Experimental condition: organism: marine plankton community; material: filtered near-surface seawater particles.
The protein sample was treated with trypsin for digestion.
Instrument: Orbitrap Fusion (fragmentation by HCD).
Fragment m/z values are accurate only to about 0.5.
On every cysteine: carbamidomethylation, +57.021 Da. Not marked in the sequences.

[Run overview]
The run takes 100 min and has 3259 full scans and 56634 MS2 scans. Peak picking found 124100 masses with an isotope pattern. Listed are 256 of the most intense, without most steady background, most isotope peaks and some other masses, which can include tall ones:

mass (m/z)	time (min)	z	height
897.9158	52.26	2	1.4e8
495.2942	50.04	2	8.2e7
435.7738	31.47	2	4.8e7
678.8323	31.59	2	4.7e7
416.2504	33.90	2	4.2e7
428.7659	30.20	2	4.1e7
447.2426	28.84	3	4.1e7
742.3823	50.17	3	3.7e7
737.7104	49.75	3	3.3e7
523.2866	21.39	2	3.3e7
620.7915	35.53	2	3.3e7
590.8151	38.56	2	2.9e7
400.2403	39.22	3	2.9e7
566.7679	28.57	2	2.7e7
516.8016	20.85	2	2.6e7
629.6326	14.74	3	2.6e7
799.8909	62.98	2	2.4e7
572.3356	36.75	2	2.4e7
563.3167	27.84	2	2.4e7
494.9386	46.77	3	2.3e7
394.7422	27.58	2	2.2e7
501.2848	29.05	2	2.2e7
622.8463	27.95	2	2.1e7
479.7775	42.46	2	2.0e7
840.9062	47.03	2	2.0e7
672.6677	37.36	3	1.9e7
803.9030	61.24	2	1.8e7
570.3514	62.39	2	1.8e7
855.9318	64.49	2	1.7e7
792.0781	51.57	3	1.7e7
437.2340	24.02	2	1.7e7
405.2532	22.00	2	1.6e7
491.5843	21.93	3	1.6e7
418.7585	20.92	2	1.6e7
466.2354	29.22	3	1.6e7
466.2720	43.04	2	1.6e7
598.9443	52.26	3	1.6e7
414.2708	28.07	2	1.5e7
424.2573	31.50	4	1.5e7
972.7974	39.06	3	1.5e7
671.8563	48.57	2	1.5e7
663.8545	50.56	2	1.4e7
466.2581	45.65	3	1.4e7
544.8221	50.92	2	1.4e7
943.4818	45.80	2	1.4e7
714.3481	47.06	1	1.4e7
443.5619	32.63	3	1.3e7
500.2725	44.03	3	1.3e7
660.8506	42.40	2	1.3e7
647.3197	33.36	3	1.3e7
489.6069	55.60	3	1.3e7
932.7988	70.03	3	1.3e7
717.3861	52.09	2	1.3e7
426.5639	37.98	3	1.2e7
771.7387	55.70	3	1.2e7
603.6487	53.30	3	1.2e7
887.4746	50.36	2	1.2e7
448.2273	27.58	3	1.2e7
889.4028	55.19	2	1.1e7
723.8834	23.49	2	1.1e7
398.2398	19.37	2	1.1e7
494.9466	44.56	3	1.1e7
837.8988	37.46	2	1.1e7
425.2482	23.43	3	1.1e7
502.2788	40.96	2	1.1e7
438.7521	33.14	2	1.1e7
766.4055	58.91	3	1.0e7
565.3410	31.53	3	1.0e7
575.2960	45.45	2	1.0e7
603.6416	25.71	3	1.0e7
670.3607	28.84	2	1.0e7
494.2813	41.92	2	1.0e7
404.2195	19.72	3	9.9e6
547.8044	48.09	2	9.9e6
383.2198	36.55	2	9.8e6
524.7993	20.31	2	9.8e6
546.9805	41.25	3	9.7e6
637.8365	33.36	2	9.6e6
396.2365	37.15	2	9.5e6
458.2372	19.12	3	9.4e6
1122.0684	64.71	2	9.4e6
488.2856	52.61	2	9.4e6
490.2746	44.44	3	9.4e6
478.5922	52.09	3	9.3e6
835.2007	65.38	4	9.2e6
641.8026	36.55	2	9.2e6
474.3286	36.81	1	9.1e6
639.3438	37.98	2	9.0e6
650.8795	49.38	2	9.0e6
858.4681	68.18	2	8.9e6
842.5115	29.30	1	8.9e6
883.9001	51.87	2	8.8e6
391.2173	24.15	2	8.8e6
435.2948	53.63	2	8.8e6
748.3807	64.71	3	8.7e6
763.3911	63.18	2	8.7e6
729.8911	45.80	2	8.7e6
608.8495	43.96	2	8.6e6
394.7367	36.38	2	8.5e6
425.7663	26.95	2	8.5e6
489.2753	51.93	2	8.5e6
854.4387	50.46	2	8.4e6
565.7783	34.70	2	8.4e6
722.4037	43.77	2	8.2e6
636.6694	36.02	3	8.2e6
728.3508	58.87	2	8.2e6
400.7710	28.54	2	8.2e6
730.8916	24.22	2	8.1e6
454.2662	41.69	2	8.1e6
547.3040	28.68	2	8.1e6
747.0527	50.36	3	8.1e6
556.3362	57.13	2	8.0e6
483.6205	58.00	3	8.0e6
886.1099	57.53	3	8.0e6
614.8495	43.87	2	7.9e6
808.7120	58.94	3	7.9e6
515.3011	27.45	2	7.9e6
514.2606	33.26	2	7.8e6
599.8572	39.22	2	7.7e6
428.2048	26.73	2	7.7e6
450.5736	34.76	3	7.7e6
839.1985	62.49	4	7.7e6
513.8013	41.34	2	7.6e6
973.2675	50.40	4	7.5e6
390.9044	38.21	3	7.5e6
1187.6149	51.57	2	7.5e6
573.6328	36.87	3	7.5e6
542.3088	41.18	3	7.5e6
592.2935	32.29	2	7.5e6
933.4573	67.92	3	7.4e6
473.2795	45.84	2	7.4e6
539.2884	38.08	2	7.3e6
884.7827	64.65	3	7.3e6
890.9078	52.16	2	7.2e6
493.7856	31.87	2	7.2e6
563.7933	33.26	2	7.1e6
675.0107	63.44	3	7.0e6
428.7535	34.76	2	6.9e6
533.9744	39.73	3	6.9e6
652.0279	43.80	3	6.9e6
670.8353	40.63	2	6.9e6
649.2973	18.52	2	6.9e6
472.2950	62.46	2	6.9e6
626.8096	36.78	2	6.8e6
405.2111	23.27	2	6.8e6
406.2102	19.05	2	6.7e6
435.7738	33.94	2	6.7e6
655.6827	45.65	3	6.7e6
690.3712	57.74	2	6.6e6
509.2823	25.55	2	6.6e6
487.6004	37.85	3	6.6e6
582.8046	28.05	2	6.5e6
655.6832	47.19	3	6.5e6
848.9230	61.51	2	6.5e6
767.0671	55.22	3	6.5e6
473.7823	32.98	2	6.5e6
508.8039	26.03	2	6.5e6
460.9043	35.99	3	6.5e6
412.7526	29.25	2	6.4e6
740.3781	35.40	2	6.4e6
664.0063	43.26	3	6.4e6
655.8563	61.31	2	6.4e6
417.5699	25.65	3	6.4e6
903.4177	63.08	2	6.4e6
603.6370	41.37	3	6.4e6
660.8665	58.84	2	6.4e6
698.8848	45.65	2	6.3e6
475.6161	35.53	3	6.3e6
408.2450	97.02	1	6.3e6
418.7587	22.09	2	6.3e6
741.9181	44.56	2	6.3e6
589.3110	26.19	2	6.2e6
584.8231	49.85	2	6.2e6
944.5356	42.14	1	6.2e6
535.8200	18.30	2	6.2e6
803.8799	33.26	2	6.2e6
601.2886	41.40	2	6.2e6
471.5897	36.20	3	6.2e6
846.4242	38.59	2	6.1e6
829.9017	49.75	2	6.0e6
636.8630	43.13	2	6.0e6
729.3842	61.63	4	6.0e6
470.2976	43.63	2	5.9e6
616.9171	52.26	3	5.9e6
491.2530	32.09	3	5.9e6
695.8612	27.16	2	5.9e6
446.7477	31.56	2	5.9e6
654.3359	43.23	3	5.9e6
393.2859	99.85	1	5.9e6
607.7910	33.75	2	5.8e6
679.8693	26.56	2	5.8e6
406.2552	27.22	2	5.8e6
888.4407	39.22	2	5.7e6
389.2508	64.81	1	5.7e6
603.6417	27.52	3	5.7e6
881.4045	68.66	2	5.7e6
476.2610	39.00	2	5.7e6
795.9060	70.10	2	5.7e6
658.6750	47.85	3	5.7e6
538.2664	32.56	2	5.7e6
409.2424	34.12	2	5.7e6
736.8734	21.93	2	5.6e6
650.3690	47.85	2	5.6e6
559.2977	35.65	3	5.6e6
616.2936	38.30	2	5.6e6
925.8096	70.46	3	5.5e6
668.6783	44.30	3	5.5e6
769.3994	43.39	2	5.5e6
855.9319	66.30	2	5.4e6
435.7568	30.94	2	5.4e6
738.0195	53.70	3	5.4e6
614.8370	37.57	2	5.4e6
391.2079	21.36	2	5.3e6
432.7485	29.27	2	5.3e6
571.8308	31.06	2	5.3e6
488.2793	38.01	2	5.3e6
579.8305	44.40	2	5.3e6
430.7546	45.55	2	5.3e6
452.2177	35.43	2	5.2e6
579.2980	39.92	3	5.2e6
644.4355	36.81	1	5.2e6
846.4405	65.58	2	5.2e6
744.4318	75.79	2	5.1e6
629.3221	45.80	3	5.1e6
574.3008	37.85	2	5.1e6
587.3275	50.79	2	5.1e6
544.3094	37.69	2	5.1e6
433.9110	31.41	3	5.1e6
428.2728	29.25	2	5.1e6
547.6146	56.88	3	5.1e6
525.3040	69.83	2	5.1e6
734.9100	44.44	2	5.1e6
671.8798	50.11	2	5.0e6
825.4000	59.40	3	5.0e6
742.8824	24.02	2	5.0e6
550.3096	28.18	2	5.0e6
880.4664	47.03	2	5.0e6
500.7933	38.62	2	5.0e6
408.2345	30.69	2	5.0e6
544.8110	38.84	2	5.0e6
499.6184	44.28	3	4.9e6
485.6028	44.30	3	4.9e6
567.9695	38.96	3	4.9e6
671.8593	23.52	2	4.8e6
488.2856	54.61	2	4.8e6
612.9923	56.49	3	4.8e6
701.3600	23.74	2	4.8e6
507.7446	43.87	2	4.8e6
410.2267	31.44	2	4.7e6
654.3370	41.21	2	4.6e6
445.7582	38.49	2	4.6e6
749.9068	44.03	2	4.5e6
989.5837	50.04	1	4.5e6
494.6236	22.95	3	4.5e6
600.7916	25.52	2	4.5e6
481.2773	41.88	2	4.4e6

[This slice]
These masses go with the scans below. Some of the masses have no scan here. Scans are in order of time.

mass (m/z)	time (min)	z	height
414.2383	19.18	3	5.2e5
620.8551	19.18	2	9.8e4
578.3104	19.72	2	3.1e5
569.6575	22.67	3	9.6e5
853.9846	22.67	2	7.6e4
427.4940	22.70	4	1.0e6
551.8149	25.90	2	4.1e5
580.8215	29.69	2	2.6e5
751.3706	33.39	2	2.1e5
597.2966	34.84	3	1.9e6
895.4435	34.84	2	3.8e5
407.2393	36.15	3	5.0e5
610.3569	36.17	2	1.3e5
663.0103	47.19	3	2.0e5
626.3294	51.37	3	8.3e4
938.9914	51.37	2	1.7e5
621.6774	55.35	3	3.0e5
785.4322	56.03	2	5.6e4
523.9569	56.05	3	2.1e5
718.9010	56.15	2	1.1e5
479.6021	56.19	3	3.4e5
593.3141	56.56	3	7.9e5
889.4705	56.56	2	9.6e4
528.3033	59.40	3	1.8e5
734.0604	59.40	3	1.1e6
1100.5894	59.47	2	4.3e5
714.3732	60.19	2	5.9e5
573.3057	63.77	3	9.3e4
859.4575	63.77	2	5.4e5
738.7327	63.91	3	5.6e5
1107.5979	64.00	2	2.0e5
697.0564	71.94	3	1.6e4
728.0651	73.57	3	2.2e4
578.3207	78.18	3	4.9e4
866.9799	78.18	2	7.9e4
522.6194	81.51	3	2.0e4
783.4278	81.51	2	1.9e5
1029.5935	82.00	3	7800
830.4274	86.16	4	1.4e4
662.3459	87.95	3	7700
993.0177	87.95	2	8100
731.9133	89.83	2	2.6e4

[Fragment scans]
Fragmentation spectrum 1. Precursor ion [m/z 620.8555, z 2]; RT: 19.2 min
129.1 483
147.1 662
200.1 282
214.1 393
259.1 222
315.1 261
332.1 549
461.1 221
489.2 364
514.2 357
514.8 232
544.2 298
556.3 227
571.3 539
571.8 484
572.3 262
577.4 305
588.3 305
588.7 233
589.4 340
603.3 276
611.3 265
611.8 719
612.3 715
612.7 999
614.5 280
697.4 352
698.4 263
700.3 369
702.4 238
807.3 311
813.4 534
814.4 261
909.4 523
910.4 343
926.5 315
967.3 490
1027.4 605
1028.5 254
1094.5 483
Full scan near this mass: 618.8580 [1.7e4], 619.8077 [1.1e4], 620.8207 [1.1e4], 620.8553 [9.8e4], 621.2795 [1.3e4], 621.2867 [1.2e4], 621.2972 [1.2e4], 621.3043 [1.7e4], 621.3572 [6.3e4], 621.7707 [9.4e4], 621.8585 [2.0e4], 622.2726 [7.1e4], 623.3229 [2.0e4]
Fragment annotation:
147.1	y1
332.1	y3
544.2	y5
700.3	y6
813.4	y7
926.5	y8
1027.4	y9
514.2	y9²⁺
571.3	y10²⁺
214.1	b2
315.1	b3
697.4	b6
909.4	b8
1094.5	b10
129.1	y1-H2O
611.8	precursor-H2O²⁺
612.7	precursor-NH3²⁺
814.4	y7+i
910.4	b8+i
1028.5	y9+i
Best hit: VNTLIRPDGQK - 0.98

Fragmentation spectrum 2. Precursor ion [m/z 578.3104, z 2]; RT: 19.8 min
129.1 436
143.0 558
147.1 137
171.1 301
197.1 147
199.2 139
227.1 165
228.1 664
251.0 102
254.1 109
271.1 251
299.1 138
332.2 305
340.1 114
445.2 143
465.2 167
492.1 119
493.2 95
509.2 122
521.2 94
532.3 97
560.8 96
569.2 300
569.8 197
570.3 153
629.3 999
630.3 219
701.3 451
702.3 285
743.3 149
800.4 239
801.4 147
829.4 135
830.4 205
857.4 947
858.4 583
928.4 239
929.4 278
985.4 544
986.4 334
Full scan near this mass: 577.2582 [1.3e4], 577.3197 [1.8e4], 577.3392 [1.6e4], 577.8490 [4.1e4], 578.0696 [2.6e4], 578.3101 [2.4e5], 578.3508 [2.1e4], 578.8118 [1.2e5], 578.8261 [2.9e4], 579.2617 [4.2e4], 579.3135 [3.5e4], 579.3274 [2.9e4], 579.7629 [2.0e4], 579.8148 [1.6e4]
Fragment annotation:
147.1	y1
332.2	y3
445.2	y4
532.3	y5
629.3	y6
743.3	y7
800.4	y8
857.4	y9
928.4	y10
465.2	y10²⁺
985.4	y11
171.1	b2
228.1	b3
299.1	b4
129.1	y1-H2O
509.2	b7-H2O
143.0	a2
271.1	a4
569.2	precursor-H2O²⁺
630.3	y6+i
801.4	y8+i
858.4	y9+i
986.4	y11+i
Best hit: GLGAGGNPSIGQK - 0.99

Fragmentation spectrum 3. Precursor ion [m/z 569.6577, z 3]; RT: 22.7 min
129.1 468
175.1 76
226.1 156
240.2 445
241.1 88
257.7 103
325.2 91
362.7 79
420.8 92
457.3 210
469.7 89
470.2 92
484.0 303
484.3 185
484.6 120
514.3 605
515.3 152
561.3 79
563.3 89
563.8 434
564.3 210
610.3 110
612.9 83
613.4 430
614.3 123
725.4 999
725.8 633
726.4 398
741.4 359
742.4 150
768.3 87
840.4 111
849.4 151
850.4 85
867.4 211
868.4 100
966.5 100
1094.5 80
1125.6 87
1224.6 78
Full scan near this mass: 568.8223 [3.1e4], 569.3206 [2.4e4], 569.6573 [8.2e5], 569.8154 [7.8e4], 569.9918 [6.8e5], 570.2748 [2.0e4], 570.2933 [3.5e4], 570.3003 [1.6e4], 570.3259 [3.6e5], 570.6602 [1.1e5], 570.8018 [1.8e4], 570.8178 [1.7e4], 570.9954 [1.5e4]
Fragment annotation:
175.1	y1
457.3	y4
514.3	y5
257.7	y5²⁺
613.4	y6
741.4	y7
840.4	y8
420.8	y8²⁺
470.2	y9²⁺
1125.6	y11
563.3	y11²⁺
1224.6	y12
612.9	y12²⁺
725.4	y14²⁺
768.3	b7
867.4	b8
966.5	b9
484.0	b9²⁺
1094.5	b10
240.2	b2-H2O
564.3	b5-H2O
849.4	b8-H2O
515.3	y5+i
614.3	y6+i
742.4	y7+i
850.4	b8-H2O+i
868.4	b8+i
Best hit: EKPQVGEVVQVGPGKR - 0.99

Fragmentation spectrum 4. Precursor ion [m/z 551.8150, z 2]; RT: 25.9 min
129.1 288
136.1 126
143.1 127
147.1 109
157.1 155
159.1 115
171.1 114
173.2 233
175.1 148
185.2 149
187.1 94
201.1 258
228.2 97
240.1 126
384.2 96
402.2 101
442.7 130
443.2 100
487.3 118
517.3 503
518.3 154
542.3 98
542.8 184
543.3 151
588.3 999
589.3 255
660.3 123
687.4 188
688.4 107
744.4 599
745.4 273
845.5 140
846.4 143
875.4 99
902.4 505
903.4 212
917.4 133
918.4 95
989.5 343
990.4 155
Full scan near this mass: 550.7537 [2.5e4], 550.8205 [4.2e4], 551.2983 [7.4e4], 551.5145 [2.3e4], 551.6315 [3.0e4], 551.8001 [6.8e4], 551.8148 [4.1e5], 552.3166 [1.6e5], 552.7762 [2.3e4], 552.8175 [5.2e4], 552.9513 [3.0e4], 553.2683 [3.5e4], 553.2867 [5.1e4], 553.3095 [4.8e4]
Fragment annotation:
175.1	y1
517.3	y5
588.3	y6
687.4	y7
744.4	y8
845.5	y9
902.4	y10
989.5	y11
201.1	b2
157.1	y1-H2O
443.2	y4-NH3
240.1	b3-H2O
173.2	a2
487.3	a6
542.8	precursor-H2O²⁺
518.3	y5+i
589.3	y6+i
688.4	y7+i
745.4	y8+i
903.4	y10+i
990.4	y11+i
Best hit: LSGTGVAGATIR - 0.99

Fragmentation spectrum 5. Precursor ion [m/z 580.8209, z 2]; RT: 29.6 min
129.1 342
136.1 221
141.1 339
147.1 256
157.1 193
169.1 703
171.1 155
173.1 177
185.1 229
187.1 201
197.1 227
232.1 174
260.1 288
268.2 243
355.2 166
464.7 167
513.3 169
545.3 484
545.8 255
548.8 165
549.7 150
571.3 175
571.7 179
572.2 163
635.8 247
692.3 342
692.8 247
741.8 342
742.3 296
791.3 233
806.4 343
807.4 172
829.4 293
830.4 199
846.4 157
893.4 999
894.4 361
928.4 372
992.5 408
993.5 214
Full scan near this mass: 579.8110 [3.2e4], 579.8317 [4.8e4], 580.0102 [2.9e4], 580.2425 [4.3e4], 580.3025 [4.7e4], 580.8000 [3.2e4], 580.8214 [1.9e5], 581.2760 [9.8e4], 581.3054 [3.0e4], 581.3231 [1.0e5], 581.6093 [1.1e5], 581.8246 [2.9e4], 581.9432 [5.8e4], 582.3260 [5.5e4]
Fragment annotation:
147.1	y1
260.1	y2
806.4	y8
893.4	y9
992.5	y10
545.3	y11²⁺
169.1	b2
268.2	b3
355.2	b4
513.3	b6
129.1	y1-H2O
141.1	a2
571.7	precursor-H2O²⁺
807.4	y8+i
894.4	y9+i
993.5	y10+i
Best hit: APVSGTAM[Oxidation]GLIK - 0.99

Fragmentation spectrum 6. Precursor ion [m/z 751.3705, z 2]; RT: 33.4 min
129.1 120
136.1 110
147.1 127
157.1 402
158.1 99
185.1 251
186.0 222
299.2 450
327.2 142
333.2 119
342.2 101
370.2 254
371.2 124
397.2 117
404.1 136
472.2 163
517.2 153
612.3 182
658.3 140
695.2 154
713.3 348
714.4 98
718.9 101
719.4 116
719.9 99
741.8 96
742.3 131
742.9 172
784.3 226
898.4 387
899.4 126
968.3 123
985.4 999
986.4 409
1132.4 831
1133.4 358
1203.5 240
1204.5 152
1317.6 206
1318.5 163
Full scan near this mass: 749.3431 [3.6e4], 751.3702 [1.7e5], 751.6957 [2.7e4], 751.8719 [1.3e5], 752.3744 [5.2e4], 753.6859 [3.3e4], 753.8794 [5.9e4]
Fragment annotation:
147.1	y1
397.2	y3
612.3	y5
713.3	y6
784.3	y7
898.4	y8
985.4	y9
1132.4	y10
1203.5	y11
1317.6	y12
185.1	b2
299.2	b3
370.2	b4
517.2	b5
129.1	y1-H2O
968.3	y9-NH3
157.1	a2
342.2	a4
742.3	precursor-H2O²⁺
136.1	Imm-Y
714.4	y6+i
899.4	y8+i
986.4	y9+i
1133.4	y10+i
1204.5	y11+i
1318.5	y12+i
Best hit: AINAFSNATTNSYK - 0.99

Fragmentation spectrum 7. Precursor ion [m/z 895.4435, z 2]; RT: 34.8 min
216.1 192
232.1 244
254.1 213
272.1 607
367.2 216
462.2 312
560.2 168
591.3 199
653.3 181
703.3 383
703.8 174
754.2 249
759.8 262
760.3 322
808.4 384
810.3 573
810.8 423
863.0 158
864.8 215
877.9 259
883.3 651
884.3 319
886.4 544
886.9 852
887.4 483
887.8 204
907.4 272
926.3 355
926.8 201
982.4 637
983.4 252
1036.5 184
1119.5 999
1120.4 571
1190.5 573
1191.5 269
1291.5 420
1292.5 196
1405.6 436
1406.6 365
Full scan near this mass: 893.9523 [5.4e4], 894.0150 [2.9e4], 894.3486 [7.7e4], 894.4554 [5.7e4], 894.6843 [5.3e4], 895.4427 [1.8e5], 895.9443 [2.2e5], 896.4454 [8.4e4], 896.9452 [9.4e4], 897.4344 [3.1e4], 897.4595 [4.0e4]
Fragment annotation:
232.1	y2
462.2	y4
591.3	y5
754.2	y6
883.3	y7
982.4	y8
1119.5	y9
560.2	y9²⁺
1190.5	y10
1291.5	y11
1405.6	y12
703.3	y12²⁺
760.3	y13²⁺
810.3	y14²⁺
272.1	b3
808.4	b8
907.4	b9
1036.5	b10
254.1	b3-H2O
367.2	b4-H2O
653.3	b7-H2O
886.4	precursor-H2O²⁺
884.3	y7+i
983.4	y8+i
1120.4	y9+i
1191.5	y10+i
1292.5	y11+i
1406.6	y12+i
Best hit: GITINTAHVEYETEGR - 0.99

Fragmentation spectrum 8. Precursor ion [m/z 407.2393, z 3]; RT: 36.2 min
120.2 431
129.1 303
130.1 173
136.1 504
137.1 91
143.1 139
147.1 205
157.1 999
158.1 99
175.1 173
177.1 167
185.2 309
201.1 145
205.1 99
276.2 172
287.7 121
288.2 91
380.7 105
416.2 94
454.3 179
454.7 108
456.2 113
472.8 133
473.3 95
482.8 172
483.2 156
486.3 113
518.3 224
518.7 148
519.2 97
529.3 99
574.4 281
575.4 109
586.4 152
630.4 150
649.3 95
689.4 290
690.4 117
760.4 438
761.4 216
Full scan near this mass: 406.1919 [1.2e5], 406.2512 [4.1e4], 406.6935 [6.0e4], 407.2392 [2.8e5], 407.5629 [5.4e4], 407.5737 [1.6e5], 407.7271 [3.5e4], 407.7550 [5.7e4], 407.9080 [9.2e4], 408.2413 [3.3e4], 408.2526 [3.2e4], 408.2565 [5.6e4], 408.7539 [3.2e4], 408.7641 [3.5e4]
Fragment annotation:
175.1	y1
276.2	y2
518.3	y4
760.4	y6
380.7	y6²⁺
454.3	y7²⁺
185.2	b2
287.7	b5²⁺
416.2	b7²⁺
472.8	b8²⁺
630.4	y5-NH3
157.1	a2 or y1-H2O
120.2	Imm-F
761.4	y6+i
Best hit: ALKFIEEITR - 0.95

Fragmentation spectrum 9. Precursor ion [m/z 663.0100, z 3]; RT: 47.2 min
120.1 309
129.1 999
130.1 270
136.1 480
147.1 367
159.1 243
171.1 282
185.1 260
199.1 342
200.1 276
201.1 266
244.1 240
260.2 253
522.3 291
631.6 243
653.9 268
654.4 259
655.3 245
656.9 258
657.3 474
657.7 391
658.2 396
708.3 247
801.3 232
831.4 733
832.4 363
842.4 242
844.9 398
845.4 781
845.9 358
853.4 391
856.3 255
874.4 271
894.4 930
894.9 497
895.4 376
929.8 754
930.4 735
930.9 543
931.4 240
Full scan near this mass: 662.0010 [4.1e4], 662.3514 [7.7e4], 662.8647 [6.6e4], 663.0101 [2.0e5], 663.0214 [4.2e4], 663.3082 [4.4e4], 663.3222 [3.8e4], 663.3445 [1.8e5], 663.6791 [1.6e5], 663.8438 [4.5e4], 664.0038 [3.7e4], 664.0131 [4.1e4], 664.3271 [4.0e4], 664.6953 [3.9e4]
Fragment annotation:
147.1	y1
260.2	y2
853.4	y9
708.3	y15²⁺
801.3	y17²⁺
845.4	y18²⁺
894.4	y19²⁺
929.8	y20²⁺
874.4	b10
129.1	y1-H2O
856.3	b10-H2O or b19-NH3²⁺
657.3	precursor-H2O³⁺
120.1	Imm-F
Best hit: KAVSADSSGAFIGGGELASLK + a sodium ion in place of a proton (+21.982 Da) (site open) - 0.40

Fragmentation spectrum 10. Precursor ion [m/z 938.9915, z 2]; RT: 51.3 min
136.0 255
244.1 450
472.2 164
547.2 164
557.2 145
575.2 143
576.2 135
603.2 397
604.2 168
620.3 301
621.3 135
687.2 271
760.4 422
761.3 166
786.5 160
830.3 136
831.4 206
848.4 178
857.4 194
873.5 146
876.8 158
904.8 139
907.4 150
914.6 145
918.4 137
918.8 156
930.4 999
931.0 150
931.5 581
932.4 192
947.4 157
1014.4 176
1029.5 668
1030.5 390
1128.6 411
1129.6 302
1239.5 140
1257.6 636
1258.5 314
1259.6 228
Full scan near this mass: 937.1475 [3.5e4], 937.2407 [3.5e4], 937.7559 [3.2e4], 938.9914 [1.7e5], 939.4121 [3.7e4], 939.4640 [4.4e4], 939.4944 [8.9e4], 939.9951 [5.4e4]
Fragment annotation:
244.1	y2
547.2	y5
760.4	y7
873.5	y8
930.4	y9
1029.5	y10
1128.6	y11
1257.6	y12
620.3	b6
848.4	b8
947.4	b9
603.2	b6-NH3
830.3	b8-H2O
831.4	b8-NH3
136.0	Imm-Y
604.2	b6-NH3+i
621.3	b6+i
761.3	y7+i
1030.5	y10+i
1129.6	y11+i
1258.5	y12+i
Best hit: GAYTNIEVVGINVTSDPK - 0.90

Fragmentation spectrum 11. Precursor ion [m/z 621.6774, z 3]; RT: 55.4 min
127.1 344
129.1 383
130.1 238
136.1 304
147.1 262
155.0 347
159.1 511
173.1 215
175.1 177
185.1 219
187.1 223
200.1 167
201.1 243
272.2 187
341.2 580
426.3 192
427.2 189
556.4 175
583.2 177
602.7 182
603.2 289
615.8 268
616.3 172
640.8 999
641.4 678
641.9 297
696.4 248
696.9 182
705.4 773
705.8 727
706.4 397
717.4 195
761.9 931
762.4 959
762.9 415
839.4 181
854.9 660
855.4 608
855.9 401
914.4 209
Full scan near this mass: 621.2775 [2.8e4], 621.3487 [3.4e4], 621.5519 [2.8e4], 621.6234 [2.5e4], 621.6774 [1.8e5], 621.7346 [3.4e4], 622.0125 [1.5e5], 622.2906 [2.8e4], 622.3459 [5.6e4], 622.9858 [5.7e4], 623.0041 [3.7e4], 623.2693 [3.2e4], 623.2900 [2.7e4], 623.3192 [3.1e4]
Fragment annotation:
147.1	y1
914.4	y9
640.8	y12²⁺
705.4	y13²⁺
762.4	y14²⁺
854.9	y15²⁺
602.7	y16³⁺
155.0	b2
341.2	b3
583.2	b5
129.1	y1-H2O
839.4	y8-H2O
696.4	y13-H2O²⁺
127.1	a2
426.3	a4
615.8	precursor-H2O³⁺
159.1	Imm-W
Best hit: GPWLEPLRGPNGLSLEK - 0.90

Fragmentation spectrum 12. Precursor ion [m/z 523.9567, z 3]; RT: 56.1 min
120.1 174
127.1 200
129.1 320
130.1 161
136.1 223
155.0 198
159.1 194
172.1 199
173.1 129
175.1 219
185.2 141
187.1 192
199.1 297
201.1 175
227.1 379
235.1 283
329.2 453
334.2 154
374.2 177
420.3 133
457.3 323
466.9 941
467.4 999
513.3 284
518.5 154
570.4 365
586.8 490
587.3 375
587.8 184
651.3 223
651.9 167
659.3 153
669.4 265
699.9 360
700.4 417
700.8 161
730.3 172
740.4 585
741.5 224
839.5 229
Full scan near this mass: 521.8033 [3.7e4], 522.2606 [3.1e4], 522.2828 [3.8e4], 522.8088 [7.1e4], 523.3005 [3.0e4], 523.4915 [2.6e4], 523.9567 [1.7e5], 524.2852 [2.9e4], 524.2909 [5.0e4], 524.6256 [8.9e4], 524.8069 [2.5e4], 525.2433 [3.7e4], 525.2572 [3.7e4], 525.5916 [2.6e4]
Fragment annotation:
175.1	y1
329.2	y3
457.3	y4
570.4	y5
669.4	y6
740.4	y7
839.5	y8
420.3	y8²⁺
513.3	y9²⁺
586.8	y10²⁺
700.4	y12²⁺
466.9	y12³⁺
172.1	b2
155.0	b2-NH3
651.3	y11²⁺ or y6-H2O
120.1	Imm-F
159.1	Imm-W
741.5	y7+i
Best hit: GNPEFWVAVIKPGR - 0.99

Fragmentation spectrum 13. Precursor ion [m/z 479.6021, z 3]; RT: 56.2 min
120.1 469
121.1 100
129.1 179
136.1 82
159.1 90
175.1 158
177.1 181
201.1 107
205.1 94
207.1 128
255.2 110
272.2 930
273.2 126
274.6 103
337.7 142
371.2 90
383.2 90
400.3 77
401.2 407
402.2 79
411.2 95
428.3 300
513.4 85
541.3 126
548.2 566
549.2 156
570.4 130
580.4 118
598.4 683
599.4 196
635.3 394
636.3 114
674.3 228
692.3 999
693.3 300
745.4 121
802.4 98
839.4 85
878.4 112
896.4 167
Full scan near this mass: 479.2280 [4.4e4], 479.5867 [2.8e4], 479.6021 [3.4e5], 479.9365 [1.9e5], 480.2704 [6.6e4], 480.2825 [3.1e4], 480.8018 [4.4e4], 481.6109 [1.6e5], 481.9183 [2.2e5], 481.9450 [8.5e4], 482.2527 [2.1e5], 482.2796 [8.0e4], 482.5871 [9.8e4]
Fragment annotation:
175.1	y1
272.2	y2
401.2	y3
201.1	y3²⁺
548.2	y4
274.6	y4²⁺
635.3	y5
692.3	y6
839.4	y7
896.4	y8
428.3	b4
541.3	b5
598.4	b6
745.4	b7
802.4	b8
255.2	y2-NH3
383.2	y3-H2O
674.3	y6-H2O
337.7	y6-H2O²⁺
878.4	y8-H2O
580.4	b6-H2O
400.3	a4
513.4	a5
411.2	y7-H2O²⁺ or b4-NH3
120.1	Imm-F
402.2	y3+i
549.2	y4+i
599.4	b6+i
636.3	y5+i
693.3	y6+i
Best hit: KVSLLGFGSFEPR - 0.50; alternatively KVSILGFGSFEPR - 0.50
The I/L forms fit the peaks equally well.

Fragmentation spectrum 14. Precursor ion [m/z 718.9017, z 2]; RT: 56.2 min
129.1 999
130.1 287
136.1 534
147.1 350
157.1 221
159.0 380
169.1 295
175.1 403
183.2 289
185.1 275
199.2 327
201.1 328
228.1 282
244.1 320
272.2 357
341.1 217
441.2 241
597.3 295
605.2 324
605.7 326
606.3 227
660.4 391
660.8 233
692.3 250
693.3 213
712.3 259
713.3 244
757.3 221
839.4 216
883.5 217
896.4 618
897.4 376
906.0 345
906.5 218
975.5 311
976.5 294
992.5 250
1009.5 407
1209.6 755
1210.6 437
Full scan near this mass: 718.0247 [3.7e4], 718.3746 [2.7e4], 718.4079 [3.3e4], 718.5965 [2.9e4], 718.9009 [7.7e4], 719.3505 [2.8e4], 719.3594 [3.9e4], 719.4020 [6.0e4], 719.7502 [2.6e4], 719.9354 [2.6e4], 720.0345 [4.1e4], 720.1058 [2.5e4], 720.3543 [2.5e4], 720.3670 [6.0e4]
Fragment annotation:
175.1	y1
272.2	y2
692.3	y6
839.4	y7
896.4	y8
1009.5	y9
1209.6	y11
605.7	y11²⁺
228.1	b2
157.1	y1-H2O
992.5	y9-NH3
897.4	y8+i
1210.6	y11+i
Best hit: KVSLLGFGSFEPR - 0.50; alternatively KVSILGFGSFEPR - 0.50
The I/L forms fit the peaks equally well.

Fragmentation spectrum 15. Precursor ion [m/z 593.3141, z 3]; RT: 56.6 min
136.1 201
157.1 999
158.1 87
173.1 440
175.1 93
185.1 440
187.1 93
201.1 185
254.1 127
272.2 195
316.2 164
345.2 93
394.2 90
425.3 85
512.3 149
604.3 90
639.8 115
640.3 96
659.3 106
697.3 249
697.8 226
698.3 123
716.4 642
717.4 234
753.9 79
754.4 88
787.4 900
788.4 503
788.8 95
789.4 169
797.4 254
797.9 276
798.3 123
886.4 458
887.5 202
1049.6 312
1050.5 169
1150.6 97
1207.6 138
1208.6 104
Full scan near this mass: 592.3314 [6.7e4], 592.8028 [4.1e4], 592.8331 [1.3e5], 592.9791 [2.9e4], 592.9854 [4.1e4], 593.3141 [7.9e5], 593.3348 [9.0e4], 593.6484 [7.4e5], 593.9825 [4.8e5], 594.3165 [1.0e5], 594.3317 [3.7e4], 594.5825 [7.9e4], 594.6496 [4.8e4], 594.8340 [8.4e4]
Fragment annotation:
175.1	y1
425.3	y3
512.3	y4
659.3	y5
716.4	y6
787.4	y7
394.2	y7²⁺
886.4	y8
1049.6	y9
1150.6	y10
1207.6	y11
604.3	y11²⁺
639.8	y12²⁺
697.3	y13²⁺
754.4	y14²⁺
797.9	y15²⁺
185.1	b2
272.2	b3
254.1	b3-H2O
157.1	a2 or y1-H2O
136.1	Imm-Y
717.4	y6+i
788.4	y7+i
887.5	y8+i
1050.5	y9+i
1208.6	y11+i
Best hit: ALSIDAGTYVAGFSHLR - 0.99

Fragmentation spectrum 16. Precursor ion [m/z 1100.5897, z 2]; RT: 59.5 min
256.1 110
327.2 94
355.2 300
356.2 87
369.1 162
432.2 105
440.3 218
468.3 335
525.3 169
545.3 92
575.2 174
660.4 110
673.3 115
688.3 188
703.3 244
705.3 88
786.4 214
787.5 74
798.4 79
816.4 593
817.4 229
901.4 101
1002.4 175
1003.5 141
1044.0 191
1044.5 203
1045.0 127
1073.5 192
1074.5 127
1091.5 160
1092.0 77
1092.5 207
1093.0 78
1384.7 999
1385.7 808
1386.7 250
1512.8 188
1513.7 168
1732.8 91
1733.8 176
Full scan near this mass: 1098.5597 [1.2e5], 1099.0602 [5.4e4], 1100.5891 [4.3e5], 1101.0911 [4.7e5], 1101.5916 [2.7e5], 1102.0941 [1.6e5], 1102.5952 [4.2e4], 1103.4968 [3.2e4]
Fragment annotation:
432.2	y3
545.3	y4
673.3	y6
786.4	y7
901.4	y8
1002.4	y9
1073.5	y10
1384.7	y13
1512.8	y14
1732.8	y16
1044.5	y20²⁺
369.1	b4
468.3	b5
525.3	b6
688.3	b7
816.4	b8
798.4	b8-H2O
440.3	a5
660.4	a7
1091.5	precursor-H2O²⁺
1092.5	precursor-NH3²⁺
787.5	y7+i
817.4	b8+i
1003.5	y9+i
1074.5	y10+i
1385.7	y13+i
1513.7	y14+i
Best hit: IPSAVGYQPTLATDLGALQER - 0.99

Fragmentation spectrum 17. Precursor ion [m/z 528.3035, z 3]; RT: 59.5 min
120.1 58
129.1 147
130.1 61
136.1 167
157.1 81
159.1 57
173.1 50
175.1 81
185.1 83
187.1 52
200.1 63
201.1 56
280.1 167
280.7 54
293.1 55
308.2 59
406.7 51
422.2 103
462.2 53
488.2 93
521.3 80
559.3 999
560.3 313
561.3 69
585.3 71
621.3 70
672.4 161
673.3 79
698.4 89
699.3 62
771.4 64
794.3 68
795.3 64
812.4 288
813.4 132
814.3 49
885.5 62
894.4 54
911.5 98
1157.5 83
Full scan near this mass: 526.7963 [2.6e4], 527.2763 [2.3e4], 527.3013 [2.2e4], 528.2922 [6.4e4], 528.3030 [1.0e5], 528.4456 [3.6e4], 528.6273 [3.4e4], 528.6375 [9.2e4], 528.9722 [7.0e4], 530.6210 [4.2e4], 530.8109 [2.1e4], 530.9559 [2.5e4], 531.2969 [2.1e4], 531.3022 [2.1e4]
Fragment annotation:
175.1	y1
462.2	y4
559.3	y5
280.1	y5²⁺
672.4	y6
771.4	y7
885.5	y8
488.2	b4
585.3	b5
698.4	b6
812.4	b7
406.7	b7²⁺
911.5	b8
157.1	y1-H2O
794.3	b7-H2O
200.1	a2
136.1	Imm-Y
560.3	y5+i
673.3	y6+i
813.4	b7+i
Best hit: QVYPPINVLPSLSR - 0.85; alternatively QIYPPVNVLPSLSR - 0.15
More than one sequence is compatible with the scan.

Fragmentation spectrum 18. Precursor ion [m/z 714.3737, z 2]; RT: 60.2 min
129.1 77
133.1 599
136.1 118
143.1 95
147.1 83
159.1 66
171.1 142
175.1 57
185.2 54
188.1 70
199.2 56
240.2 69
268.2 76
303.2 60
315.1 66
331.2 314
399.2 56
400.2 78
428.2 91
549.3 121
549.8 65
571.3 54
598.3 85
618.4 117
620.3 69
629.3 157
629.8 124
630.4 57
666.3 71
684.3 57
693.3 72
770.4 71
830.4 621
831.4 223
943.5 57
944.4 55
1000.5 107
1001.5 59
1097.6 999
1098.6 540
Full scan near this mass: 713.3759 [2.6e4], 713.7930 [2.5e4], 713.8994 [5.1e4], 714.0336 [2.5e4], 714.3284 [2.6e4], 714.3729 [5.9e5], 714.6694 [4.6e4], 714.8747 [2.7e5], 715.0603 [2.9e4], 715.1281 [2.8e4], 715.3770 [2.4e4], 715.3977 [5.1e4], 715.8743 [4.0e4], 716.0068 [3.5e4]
Fragment annotation:
147.1	y1
618.4	y5
830.4	y7
943.5	y8
1000.5	y9
1097.6	y10
549.3	y10²⁺
629.3	y11²⁺
171.1	b2
428.2	b4
598.3	b6
129.1	y1-H2O
620.3	y11-H2O²⁺
143.1	a2
303.2	a3
400.2	a4
331.2	b3 or y3
159.1	Imm-W
831.4	y7+i
1001.5	y9+i
1098.6	y10+i
Best hit: GLCPGLPDWTALK - 0.99

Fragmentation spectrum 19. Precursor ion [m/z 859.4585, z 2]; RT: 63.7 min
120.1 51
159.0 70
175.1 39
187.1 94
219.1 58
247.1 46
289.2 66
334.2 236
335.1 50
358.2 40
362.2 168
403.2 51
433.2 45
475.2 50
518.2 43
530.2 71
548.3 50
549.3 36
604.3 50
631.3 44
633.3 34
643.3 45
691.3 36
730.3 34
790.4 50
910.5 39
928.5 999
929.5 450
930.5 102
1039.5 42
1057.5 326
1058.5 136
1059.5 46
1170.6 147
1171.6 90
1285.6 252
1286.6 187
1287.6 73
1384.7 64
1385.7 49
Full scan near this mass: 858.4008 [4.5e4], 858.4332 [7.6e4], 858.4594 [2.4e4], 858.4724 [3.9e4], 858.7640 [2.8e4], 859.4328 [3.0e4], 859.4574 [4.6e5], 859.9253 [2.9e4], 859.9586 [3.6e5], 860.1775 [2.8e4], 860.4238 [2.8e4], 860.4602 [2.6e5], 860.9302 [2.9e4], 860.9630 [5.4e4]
Fragment annotation:
175.1	y1
403.2	y3
518.2	y4
631.3	y5
730.3	y6
928.5	y8
1057.5	y9
1170.6	y10
1285.6	y11
1384.7	y12
334.2	b3
433.2	b4
548.3	b5
790.4	b7
910.5	y8-H2O
1039.5	y9-H2O
530.2	b5-H2O
633.3	a6
929.5	y8+i
1058.5	y9+i
1171.6	y10+i
1286.6	y11+i
1385.7	y12+i
Best hit: AVYVDLEPTVIDEVR - 0.99

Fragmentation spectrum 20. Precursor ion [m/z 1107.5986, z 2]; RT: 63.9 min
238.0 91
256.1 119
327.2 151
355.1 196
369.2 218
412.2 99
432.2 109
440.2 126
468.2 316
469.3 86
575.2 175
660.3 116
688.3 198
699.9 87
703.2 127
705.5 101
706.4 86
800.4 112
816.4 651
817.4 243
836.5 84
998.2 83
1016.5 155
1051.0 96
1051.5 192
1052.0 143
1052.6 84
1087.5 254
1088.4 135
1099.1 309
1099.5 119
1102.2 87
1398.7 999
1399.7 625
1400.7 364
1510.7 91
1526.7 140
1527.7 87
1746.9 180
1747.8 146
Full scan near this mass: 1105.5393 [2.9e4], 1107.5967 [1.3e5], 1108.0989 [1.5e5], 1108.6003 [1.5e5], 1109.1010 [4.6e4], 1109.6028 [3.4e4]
Fragment annotation: nothing assigned
Best hit: none found

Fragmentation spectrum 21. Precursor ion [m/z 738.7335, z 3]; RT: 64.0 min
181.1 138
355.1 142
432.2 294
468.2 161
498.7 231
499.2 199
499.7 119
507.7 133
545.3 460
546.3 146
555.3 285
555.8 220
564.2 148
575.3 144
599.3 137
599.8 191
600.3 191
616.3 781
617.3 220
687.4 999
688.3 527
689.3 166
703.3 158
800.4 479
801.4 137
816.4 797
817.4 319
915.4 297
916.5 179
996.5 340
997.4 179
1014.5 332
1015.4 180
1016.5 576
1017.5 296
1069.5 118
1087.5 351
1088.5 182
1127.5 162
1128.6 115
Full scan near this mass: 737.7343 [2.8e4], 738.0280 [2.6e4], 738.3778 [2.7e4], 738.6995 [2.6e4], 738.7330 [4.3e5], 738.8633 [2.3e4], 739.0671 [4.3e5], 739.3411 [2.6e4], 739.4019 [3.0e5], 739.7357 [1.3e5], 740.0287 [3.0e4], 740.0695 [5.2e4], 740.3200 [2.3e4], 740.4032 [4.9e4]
Fragment annotation: nothing assigned
Best hit: no confident match

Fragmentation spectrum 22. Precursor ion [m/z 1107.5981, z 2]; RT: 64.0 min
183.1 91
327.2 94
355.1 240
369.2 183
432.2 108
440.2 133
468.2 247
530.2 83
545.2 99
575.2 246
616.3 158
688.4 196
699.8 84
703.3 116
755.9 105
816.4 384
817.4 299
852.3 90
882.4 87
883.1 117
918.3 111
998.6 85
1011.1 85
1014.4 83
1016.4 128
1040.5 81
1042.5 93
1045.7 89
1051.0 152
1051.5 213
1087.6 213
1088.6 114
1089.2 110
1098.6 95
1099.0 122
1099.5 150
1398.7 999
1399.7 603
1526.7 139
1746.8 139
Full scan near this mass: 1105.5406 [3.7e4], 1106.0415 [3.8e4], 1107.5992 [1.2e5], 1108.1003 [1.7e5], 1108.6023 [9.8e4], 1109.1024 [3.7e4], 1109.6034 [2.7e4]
Fragment annotation: nothing assigned
Best hit: unknown

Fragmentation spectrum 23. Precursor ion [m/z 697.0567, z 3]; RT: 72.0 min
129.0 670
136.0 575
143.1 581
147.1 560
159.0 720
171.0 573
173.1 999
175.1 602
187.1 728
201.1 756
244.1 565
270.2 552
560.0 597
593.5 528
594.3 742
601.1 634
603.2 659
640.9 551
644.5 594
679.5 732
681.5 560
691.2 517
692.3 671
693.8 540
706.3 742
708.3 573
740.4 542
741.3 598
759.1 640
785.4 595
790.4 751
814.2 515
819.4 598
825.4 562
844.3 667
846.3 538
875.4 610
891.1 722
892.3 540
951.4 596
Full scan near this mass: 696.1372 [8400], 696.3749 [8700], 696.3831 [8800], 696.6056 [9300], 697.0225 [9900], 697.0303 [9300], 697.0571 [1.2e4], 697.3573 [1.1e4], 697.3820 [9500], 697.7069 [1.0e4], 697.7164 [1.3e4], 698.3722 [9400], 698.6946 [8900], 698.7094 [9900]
Fragment annotation: nothing assigned
Best hit: unknown

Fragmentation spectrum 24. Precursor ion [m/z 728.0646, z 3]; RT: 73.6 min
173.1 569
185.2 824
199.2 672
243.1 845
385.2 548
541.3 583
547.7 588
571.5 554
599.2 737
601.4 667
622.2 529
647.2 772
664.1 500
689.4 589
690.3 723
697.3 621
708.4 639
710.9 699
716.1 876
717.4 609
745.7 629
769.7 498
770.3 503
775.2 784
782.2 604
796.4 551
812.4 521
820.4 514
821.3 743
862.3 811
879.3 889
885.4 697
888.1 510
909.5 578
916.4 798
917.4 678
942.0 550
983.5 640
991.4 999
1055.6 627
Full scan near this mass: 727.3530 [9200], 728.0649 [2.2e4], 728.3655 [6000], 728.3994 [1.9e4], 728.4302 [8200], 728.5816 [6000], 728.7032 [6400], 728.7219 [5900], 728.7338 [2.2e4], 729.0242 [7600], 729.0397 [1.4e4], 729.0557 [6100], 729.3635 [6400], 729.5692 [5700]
Fragment annotation: nothing assigned
Best hit: no peptide assigned

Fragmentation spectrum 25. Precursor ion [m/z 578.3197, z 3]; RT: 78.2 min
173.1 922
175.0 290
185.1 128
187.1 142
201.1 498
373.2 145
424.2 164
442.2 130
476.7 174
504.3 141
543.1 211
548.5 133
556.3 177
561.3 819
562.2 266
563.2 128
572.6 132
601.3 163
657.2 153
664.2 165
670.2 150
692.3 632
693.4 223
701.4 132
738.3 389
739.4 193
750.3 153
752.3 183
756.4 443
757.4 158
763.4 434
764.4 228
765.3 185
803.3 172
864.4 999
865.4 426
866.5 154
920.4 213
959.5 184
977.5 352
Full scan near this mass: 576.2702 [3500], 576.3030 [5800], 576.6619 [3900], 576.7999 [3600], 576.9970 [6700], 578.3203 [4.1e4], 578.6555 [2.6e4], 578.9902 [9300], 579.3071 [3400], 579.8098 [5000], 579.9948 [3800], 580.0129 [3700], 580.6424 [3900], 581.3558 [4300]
Fragment annotation:
175.0	y1
373.2	y3
187.1	y3²⁺
504.3	y4
561.3	y5
692.3	y6
763.4	y7
864.4	y8
977.5	y9
738.3	y14²⁺
201.1	b2
442.2	b5
657.2	b7
756.4	b8
959.5	y9-H2O
476.7	b10-H2O²⁺
173.1	a2
572.6	precursor-H2O³⁺
562.2	y5+i
693.4	y6+i
757.4	b8+i
764.4	y7+i
865.4	y8+i
Best hit: TVGLATNVLTAMGMVVR - 0.99

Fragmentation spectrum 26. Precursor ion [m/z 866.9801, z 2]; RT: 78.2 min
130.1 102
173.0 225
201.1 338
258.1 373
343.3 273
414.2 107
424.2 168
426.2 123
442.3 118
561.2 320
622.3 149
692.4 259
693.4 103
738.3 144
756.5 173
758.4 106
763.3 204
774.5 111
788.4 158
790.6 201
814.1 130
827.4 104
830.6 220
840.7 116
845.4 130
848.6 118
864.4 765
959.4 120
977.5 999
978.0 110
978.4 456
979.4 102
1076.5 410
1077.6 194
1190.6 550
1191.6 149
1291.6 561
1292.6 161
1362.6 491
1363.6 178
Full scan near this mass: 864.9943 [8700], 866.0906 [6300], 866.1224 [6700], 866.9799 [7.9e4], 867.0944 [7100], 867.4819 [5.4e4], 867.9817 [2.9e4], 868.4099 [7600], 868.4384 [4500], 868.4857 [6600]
The same neutral mass as scan 25, at another charge and at about the same time. The peaks in common include scan 25's b2, b5, b8, y5, y6, y7, y8 and y9.
Fragment annotation:
561.2	y5
692.4	y6
763.3	y7
864.4	y8
977.5	y9
1076.5	y10
1190.6	y11
1291.6	y12
1362.6	y13
201.1	b2
258.1	b3
442.3	b5
756.5	b8
959.4	y9-H2O
424.2	b5-H2O
173.0	a2
343.3	a4
414.2	a5
738.3	b8-H2O or y14²⁺
693.4	y6+i
1077.6	y10+i
1191.6	y11+i
1292.6	y12+i
1363.6	y13+i
Best hit: TVGLATNVLTAMGMVVR - 0.99

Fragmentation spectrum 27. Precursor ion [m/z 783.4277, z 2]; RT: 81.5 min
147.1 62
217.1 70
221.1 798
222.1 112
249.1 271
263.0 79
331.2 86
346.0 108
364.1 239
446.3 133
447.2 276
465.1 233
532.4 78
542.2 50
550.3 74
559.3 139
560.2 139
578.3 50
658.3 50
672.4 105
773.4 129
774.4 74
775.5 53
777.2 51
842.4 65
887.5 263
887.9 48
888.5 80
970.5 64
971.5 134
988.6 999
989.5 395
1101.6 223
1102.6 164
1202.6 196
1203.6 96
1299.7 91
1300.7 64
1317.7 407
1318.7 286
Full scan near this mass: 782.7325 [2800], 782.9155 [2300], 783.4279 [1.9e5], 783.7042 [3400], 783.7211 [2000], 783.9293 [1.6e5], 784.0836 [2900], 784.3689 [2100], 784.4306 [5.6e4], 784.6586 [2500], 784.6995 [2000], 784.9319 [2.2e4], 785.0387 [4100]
Fragment annotation:
147.1	y1
331.2	y3
446.3	y4
559.3	y5
672.4	y6
773.4	y7
887.5	y8
988.6	y9
1101.6	y10
1202.6	y11
1317.7	y12
249.1	b2
364.1	b3
465.1	b4
578.3	b5
970.5	y9-H2O
971.5	y9-NH3
1299.7	y12-H2O
346.0	b3-H2O
447.2	b4-H2O
560.2	b5-H2O
221.1	a2
550.3	a5
989.5	y9+i
1102.6	y10+i
1203.6	y11+i
1318.7	y12+i
Best hit: TFDTITNTILDALK - 0.99

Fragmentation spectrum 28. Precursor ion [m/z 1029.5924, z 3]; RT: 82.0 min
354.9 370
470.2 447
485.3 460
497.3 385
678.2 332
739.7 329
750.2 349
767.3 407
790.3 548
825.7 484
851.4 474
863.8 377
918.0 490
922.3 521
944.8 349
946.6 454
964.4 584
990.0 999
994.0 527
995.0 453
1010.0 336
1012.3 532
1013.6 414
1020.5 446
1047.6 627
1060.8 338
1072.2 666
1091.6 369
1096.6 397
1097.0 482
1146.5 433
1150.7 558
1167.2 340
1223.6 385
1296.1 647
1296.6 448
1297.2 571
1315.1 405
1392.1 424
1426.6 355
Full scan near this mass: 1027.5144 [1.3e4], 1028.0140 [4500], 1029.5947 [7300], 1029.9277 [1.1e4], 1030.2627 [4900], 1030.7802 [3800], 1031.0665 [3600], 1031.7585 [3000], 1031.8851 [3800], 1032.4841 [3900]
Fragment annotation:
767.3	y15²⁺
851.4	y17²⁺
990.0	y19²⁺
1047.6	y20²⁺
1097.0	y21²⁺
1146.5	y22²⁺
1296.1	y25²⁺
497.3	b5
Best hit: GVQLVLDAVVDYLPAPVDVKPIQGVLPSGK - 0.60

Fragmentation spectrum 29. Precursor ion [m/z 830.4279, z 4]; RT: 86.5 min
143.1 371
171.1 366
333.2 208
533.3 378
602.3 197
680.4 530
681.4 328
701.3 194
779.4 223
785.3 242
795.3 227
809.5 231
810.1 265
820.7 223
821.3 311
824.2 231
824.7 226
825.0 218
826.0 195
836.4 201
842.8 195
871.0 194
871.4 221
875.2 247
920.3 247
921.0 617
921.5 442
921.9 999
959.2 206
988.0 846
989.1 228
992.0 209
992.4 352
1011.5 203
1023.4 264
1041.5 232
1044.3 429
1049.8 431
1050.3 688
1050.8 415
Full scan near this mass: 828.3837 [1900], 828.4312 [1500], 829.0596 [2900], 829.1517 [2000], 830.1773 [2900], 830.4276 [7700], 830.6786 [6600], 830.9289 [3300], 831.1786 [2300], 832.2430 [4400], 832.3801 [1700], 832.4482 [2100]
Fragment annotation:
333.2	y3
533.3	y5
680.4	y6
779.4	y7
1023.4	y9
921.5	y24³⁺
959.2	y25³⁺
988.0	y26³⁺
1011.5	y27³⁺
1049.8	y28³⁺
171.1	b2
810.1	b15-H2O²⁺
143.1	a2
Best hit: AVDASIPEPEREVDKPFLMAVEDVFSITGR at M+1 - 0.90

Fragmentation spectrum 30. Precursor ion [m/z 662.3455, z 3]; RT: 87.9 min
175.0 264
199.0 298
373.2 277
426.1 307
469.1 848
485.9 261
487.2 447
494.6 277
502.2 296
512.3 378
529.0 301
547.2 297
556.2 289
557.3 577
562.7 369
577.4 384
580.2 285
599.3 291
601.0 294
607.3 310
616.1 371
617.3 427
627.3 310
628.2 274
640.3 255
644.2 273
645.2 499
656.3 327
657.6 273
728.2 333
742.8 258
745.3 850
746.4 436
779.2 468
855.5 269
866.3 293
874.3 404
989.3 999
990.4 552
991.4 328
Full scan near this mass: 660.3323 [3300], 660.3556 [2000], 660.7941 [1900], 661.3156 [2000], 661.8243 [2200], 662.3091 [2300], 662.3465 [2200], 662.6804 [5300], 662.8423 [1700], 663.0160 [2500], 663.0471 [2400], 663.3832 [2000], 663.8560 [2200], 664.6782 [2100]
Fragment annotation:
175.0	y1
502.2	y4
617.3	y5
745.3	y7
874.3	y8
989.3	y9
557.3	b6
556.2	b11²⁺
742.8	b15²⁺
426.1	b5-H2O
547.2	b11-H2O²⁺
640.3	b13-H2O²⁺
855.5	a9
373.2	y7²⁺ or b4
599.3	y5-H2O or y11-H2O²⁺
746.4	y7+i
990.4	y9+i
Best hit: SGVEALVNLLDEGADDVLR - 0.99

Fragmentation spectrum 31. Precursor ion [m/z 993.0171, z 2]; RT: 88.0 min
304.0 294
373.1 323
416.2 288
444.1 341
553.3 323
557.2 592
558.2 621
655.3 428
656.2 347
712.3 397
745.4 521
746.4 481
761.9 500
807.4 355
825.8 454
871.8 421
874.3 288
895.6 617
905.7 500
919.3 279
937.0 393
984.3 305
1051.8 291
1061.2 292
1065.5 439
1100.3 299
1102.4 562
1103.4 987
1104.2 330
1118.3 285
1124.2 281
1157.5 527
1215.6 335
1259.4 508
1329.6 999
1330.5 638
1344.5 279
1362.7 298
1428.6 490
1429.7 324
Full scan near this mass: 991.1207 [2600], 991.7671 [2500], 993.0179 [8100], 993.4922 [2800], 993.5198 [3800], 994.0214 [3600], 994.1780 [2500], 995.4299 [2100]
The same neutral mass as scan 30, in a different charge state and at about the same time. The peaks in common include scan 30's b6, y7 and y8.
Fragment annotation:
745.4	y7
874.3	y8
1102.4	y10
1215.6	y11
1329.6	y12
1428.6	y13
871.8	y16²⁺
373.1	b4
444.1	b5
557.2	b6
416.2	a5
984.3	precursor-H2O²⁺
1330.5	y12+i
1429.7	y13+i
Best hit: SGVEALVNLLDEGADDVLR - 0.99

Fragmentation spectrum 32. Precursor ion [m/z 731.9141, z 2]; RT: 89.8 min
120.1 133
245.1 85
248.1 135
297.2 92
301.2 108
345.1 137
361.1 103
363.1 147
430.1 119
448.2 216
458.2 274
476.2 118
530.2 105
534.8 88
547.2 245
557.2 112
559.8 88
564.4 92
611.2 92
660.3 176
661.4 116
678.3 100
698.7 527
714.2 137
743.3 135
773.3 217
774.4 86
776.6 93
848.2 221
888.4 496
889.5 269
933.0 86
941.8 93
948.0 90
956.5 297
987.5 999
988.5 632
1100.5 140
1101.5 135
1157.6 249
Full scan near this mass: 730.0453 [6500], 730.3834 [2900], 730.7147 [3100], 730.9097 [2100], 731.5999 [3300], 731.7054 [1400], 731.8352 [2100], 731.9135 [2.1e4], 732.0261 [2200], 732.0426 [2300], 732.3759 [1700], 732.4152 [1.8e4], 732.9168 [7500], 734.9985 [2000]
Fragment annotation:
248.1	y2
361.1	y3
547.2	y5
660.3	y6
773.3	y7
888.4	y8
987.5	y9
1100.5	y10
1157.6	y11
363.1	b4
530.2	y5-NH3
345.1	b4-H2O
557.2	b6-H2O
448.2	a5
458.2	b5-H2O or y4-H2O
476.2	b5 or y4
120.1	Imm-F
774.4	y7+i
889.5	y8+i
988.5	y9+i
Best hit: GTFGIVDILADITK - 0.85; alternatively GTFGIVDILADLTK - 0.10
The I/L forms fit the peaks equally well.

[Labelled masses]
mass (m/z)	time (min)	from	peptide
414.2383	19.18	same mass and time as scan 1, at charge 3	VNTLIRPDGQK
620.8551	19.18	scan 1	VNTLIRPDGQK
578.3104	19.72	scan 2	GLGAGGNPSIGQK
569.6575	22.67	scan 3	EKPQVGEVVQVGPGKR
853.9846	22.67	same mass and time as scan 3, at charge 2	EKPQVGEVVQVGPGKR
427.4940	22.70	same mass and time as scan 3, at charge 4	EKPQVGEVVQVGPGKR
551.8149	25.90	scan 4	LSGTGVAGATIR
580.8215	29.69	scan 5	APVSGTAM[Oxidation]GLIK
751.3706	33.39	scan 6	AINAFSNATTNSYK
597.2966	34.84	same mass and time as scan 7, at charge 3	GITINTAHVEYETEGR
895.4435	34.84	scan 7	GITINTAHVEYETEGR
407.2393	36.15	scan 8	ALKFIEEITR
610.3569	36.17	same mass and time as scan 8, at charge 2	ALKFIEEITR
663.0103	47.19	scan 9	KAVSADSSGAFIGGGELASLK with a sodium ion in place of a proton (+21.982 Da); the site is not settled (only a guess)
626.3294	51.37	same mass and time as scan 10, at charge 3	GAYTNIEVVGINVTSDPK
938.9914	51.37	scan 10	GAYTNIEVVGINVTSDPK
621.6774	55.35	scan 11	GPWLEPLRGPNGLSLEK
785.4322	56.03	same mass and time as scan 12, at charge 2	GNPEFWVAVIKPGR
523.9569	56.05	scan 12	GNPEFWVAVIKPGR
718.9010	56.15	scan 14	KVSLLGFGSFEPR (I or L uncertain)
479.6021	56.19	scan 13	KVSLLGFGSFEPR (I or L uncertain)
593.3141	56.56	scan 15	ALSIDAGTYVAGFSHLR
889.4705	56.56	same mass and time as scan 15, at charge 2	ALSIDAGTYVAGFSHLR
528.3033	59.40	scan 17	QVYPPINVLPSLSR
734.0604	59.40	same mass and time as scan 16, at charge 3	IPSAVGYQPTLATDLGALQER
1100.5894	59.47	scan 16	IPSAVGYQPTLATDLGALQER
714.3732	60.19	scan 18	GLCPGLPDWTALK
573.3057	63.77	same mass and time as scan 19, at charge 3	AVYVDLEPTVIDEVR
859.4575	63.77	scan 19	AVYVDLEPTVIDEVR
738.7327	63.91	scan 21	unlabelled
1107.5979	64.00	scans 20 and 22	unlabelled
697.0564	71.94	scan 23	unlabelled
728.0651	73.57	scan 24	unlabelled
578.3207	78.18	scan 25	TVGLATNVLTAMGMVVR
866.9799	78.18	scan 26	TVGLATNVLTAMGMVVR
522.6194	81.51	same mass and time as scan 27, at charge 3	TFDTITNTILDALK
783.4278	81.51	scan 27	TFDTITNTILDALK
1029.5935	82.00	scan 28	GVQLVLDAVVDYLPAPVDVKPIQGVLPSGK (uncertain)
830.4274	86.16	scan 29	AVDASIPEPEREVDKPFLMAVEDVFSITGR at M+1
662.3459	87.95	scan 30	SGVEALVNLLDEGADDVLR
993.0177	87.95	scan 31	SGVEALVNLLDEGADDVLR
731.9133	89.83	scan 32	GTFGIVDILADITK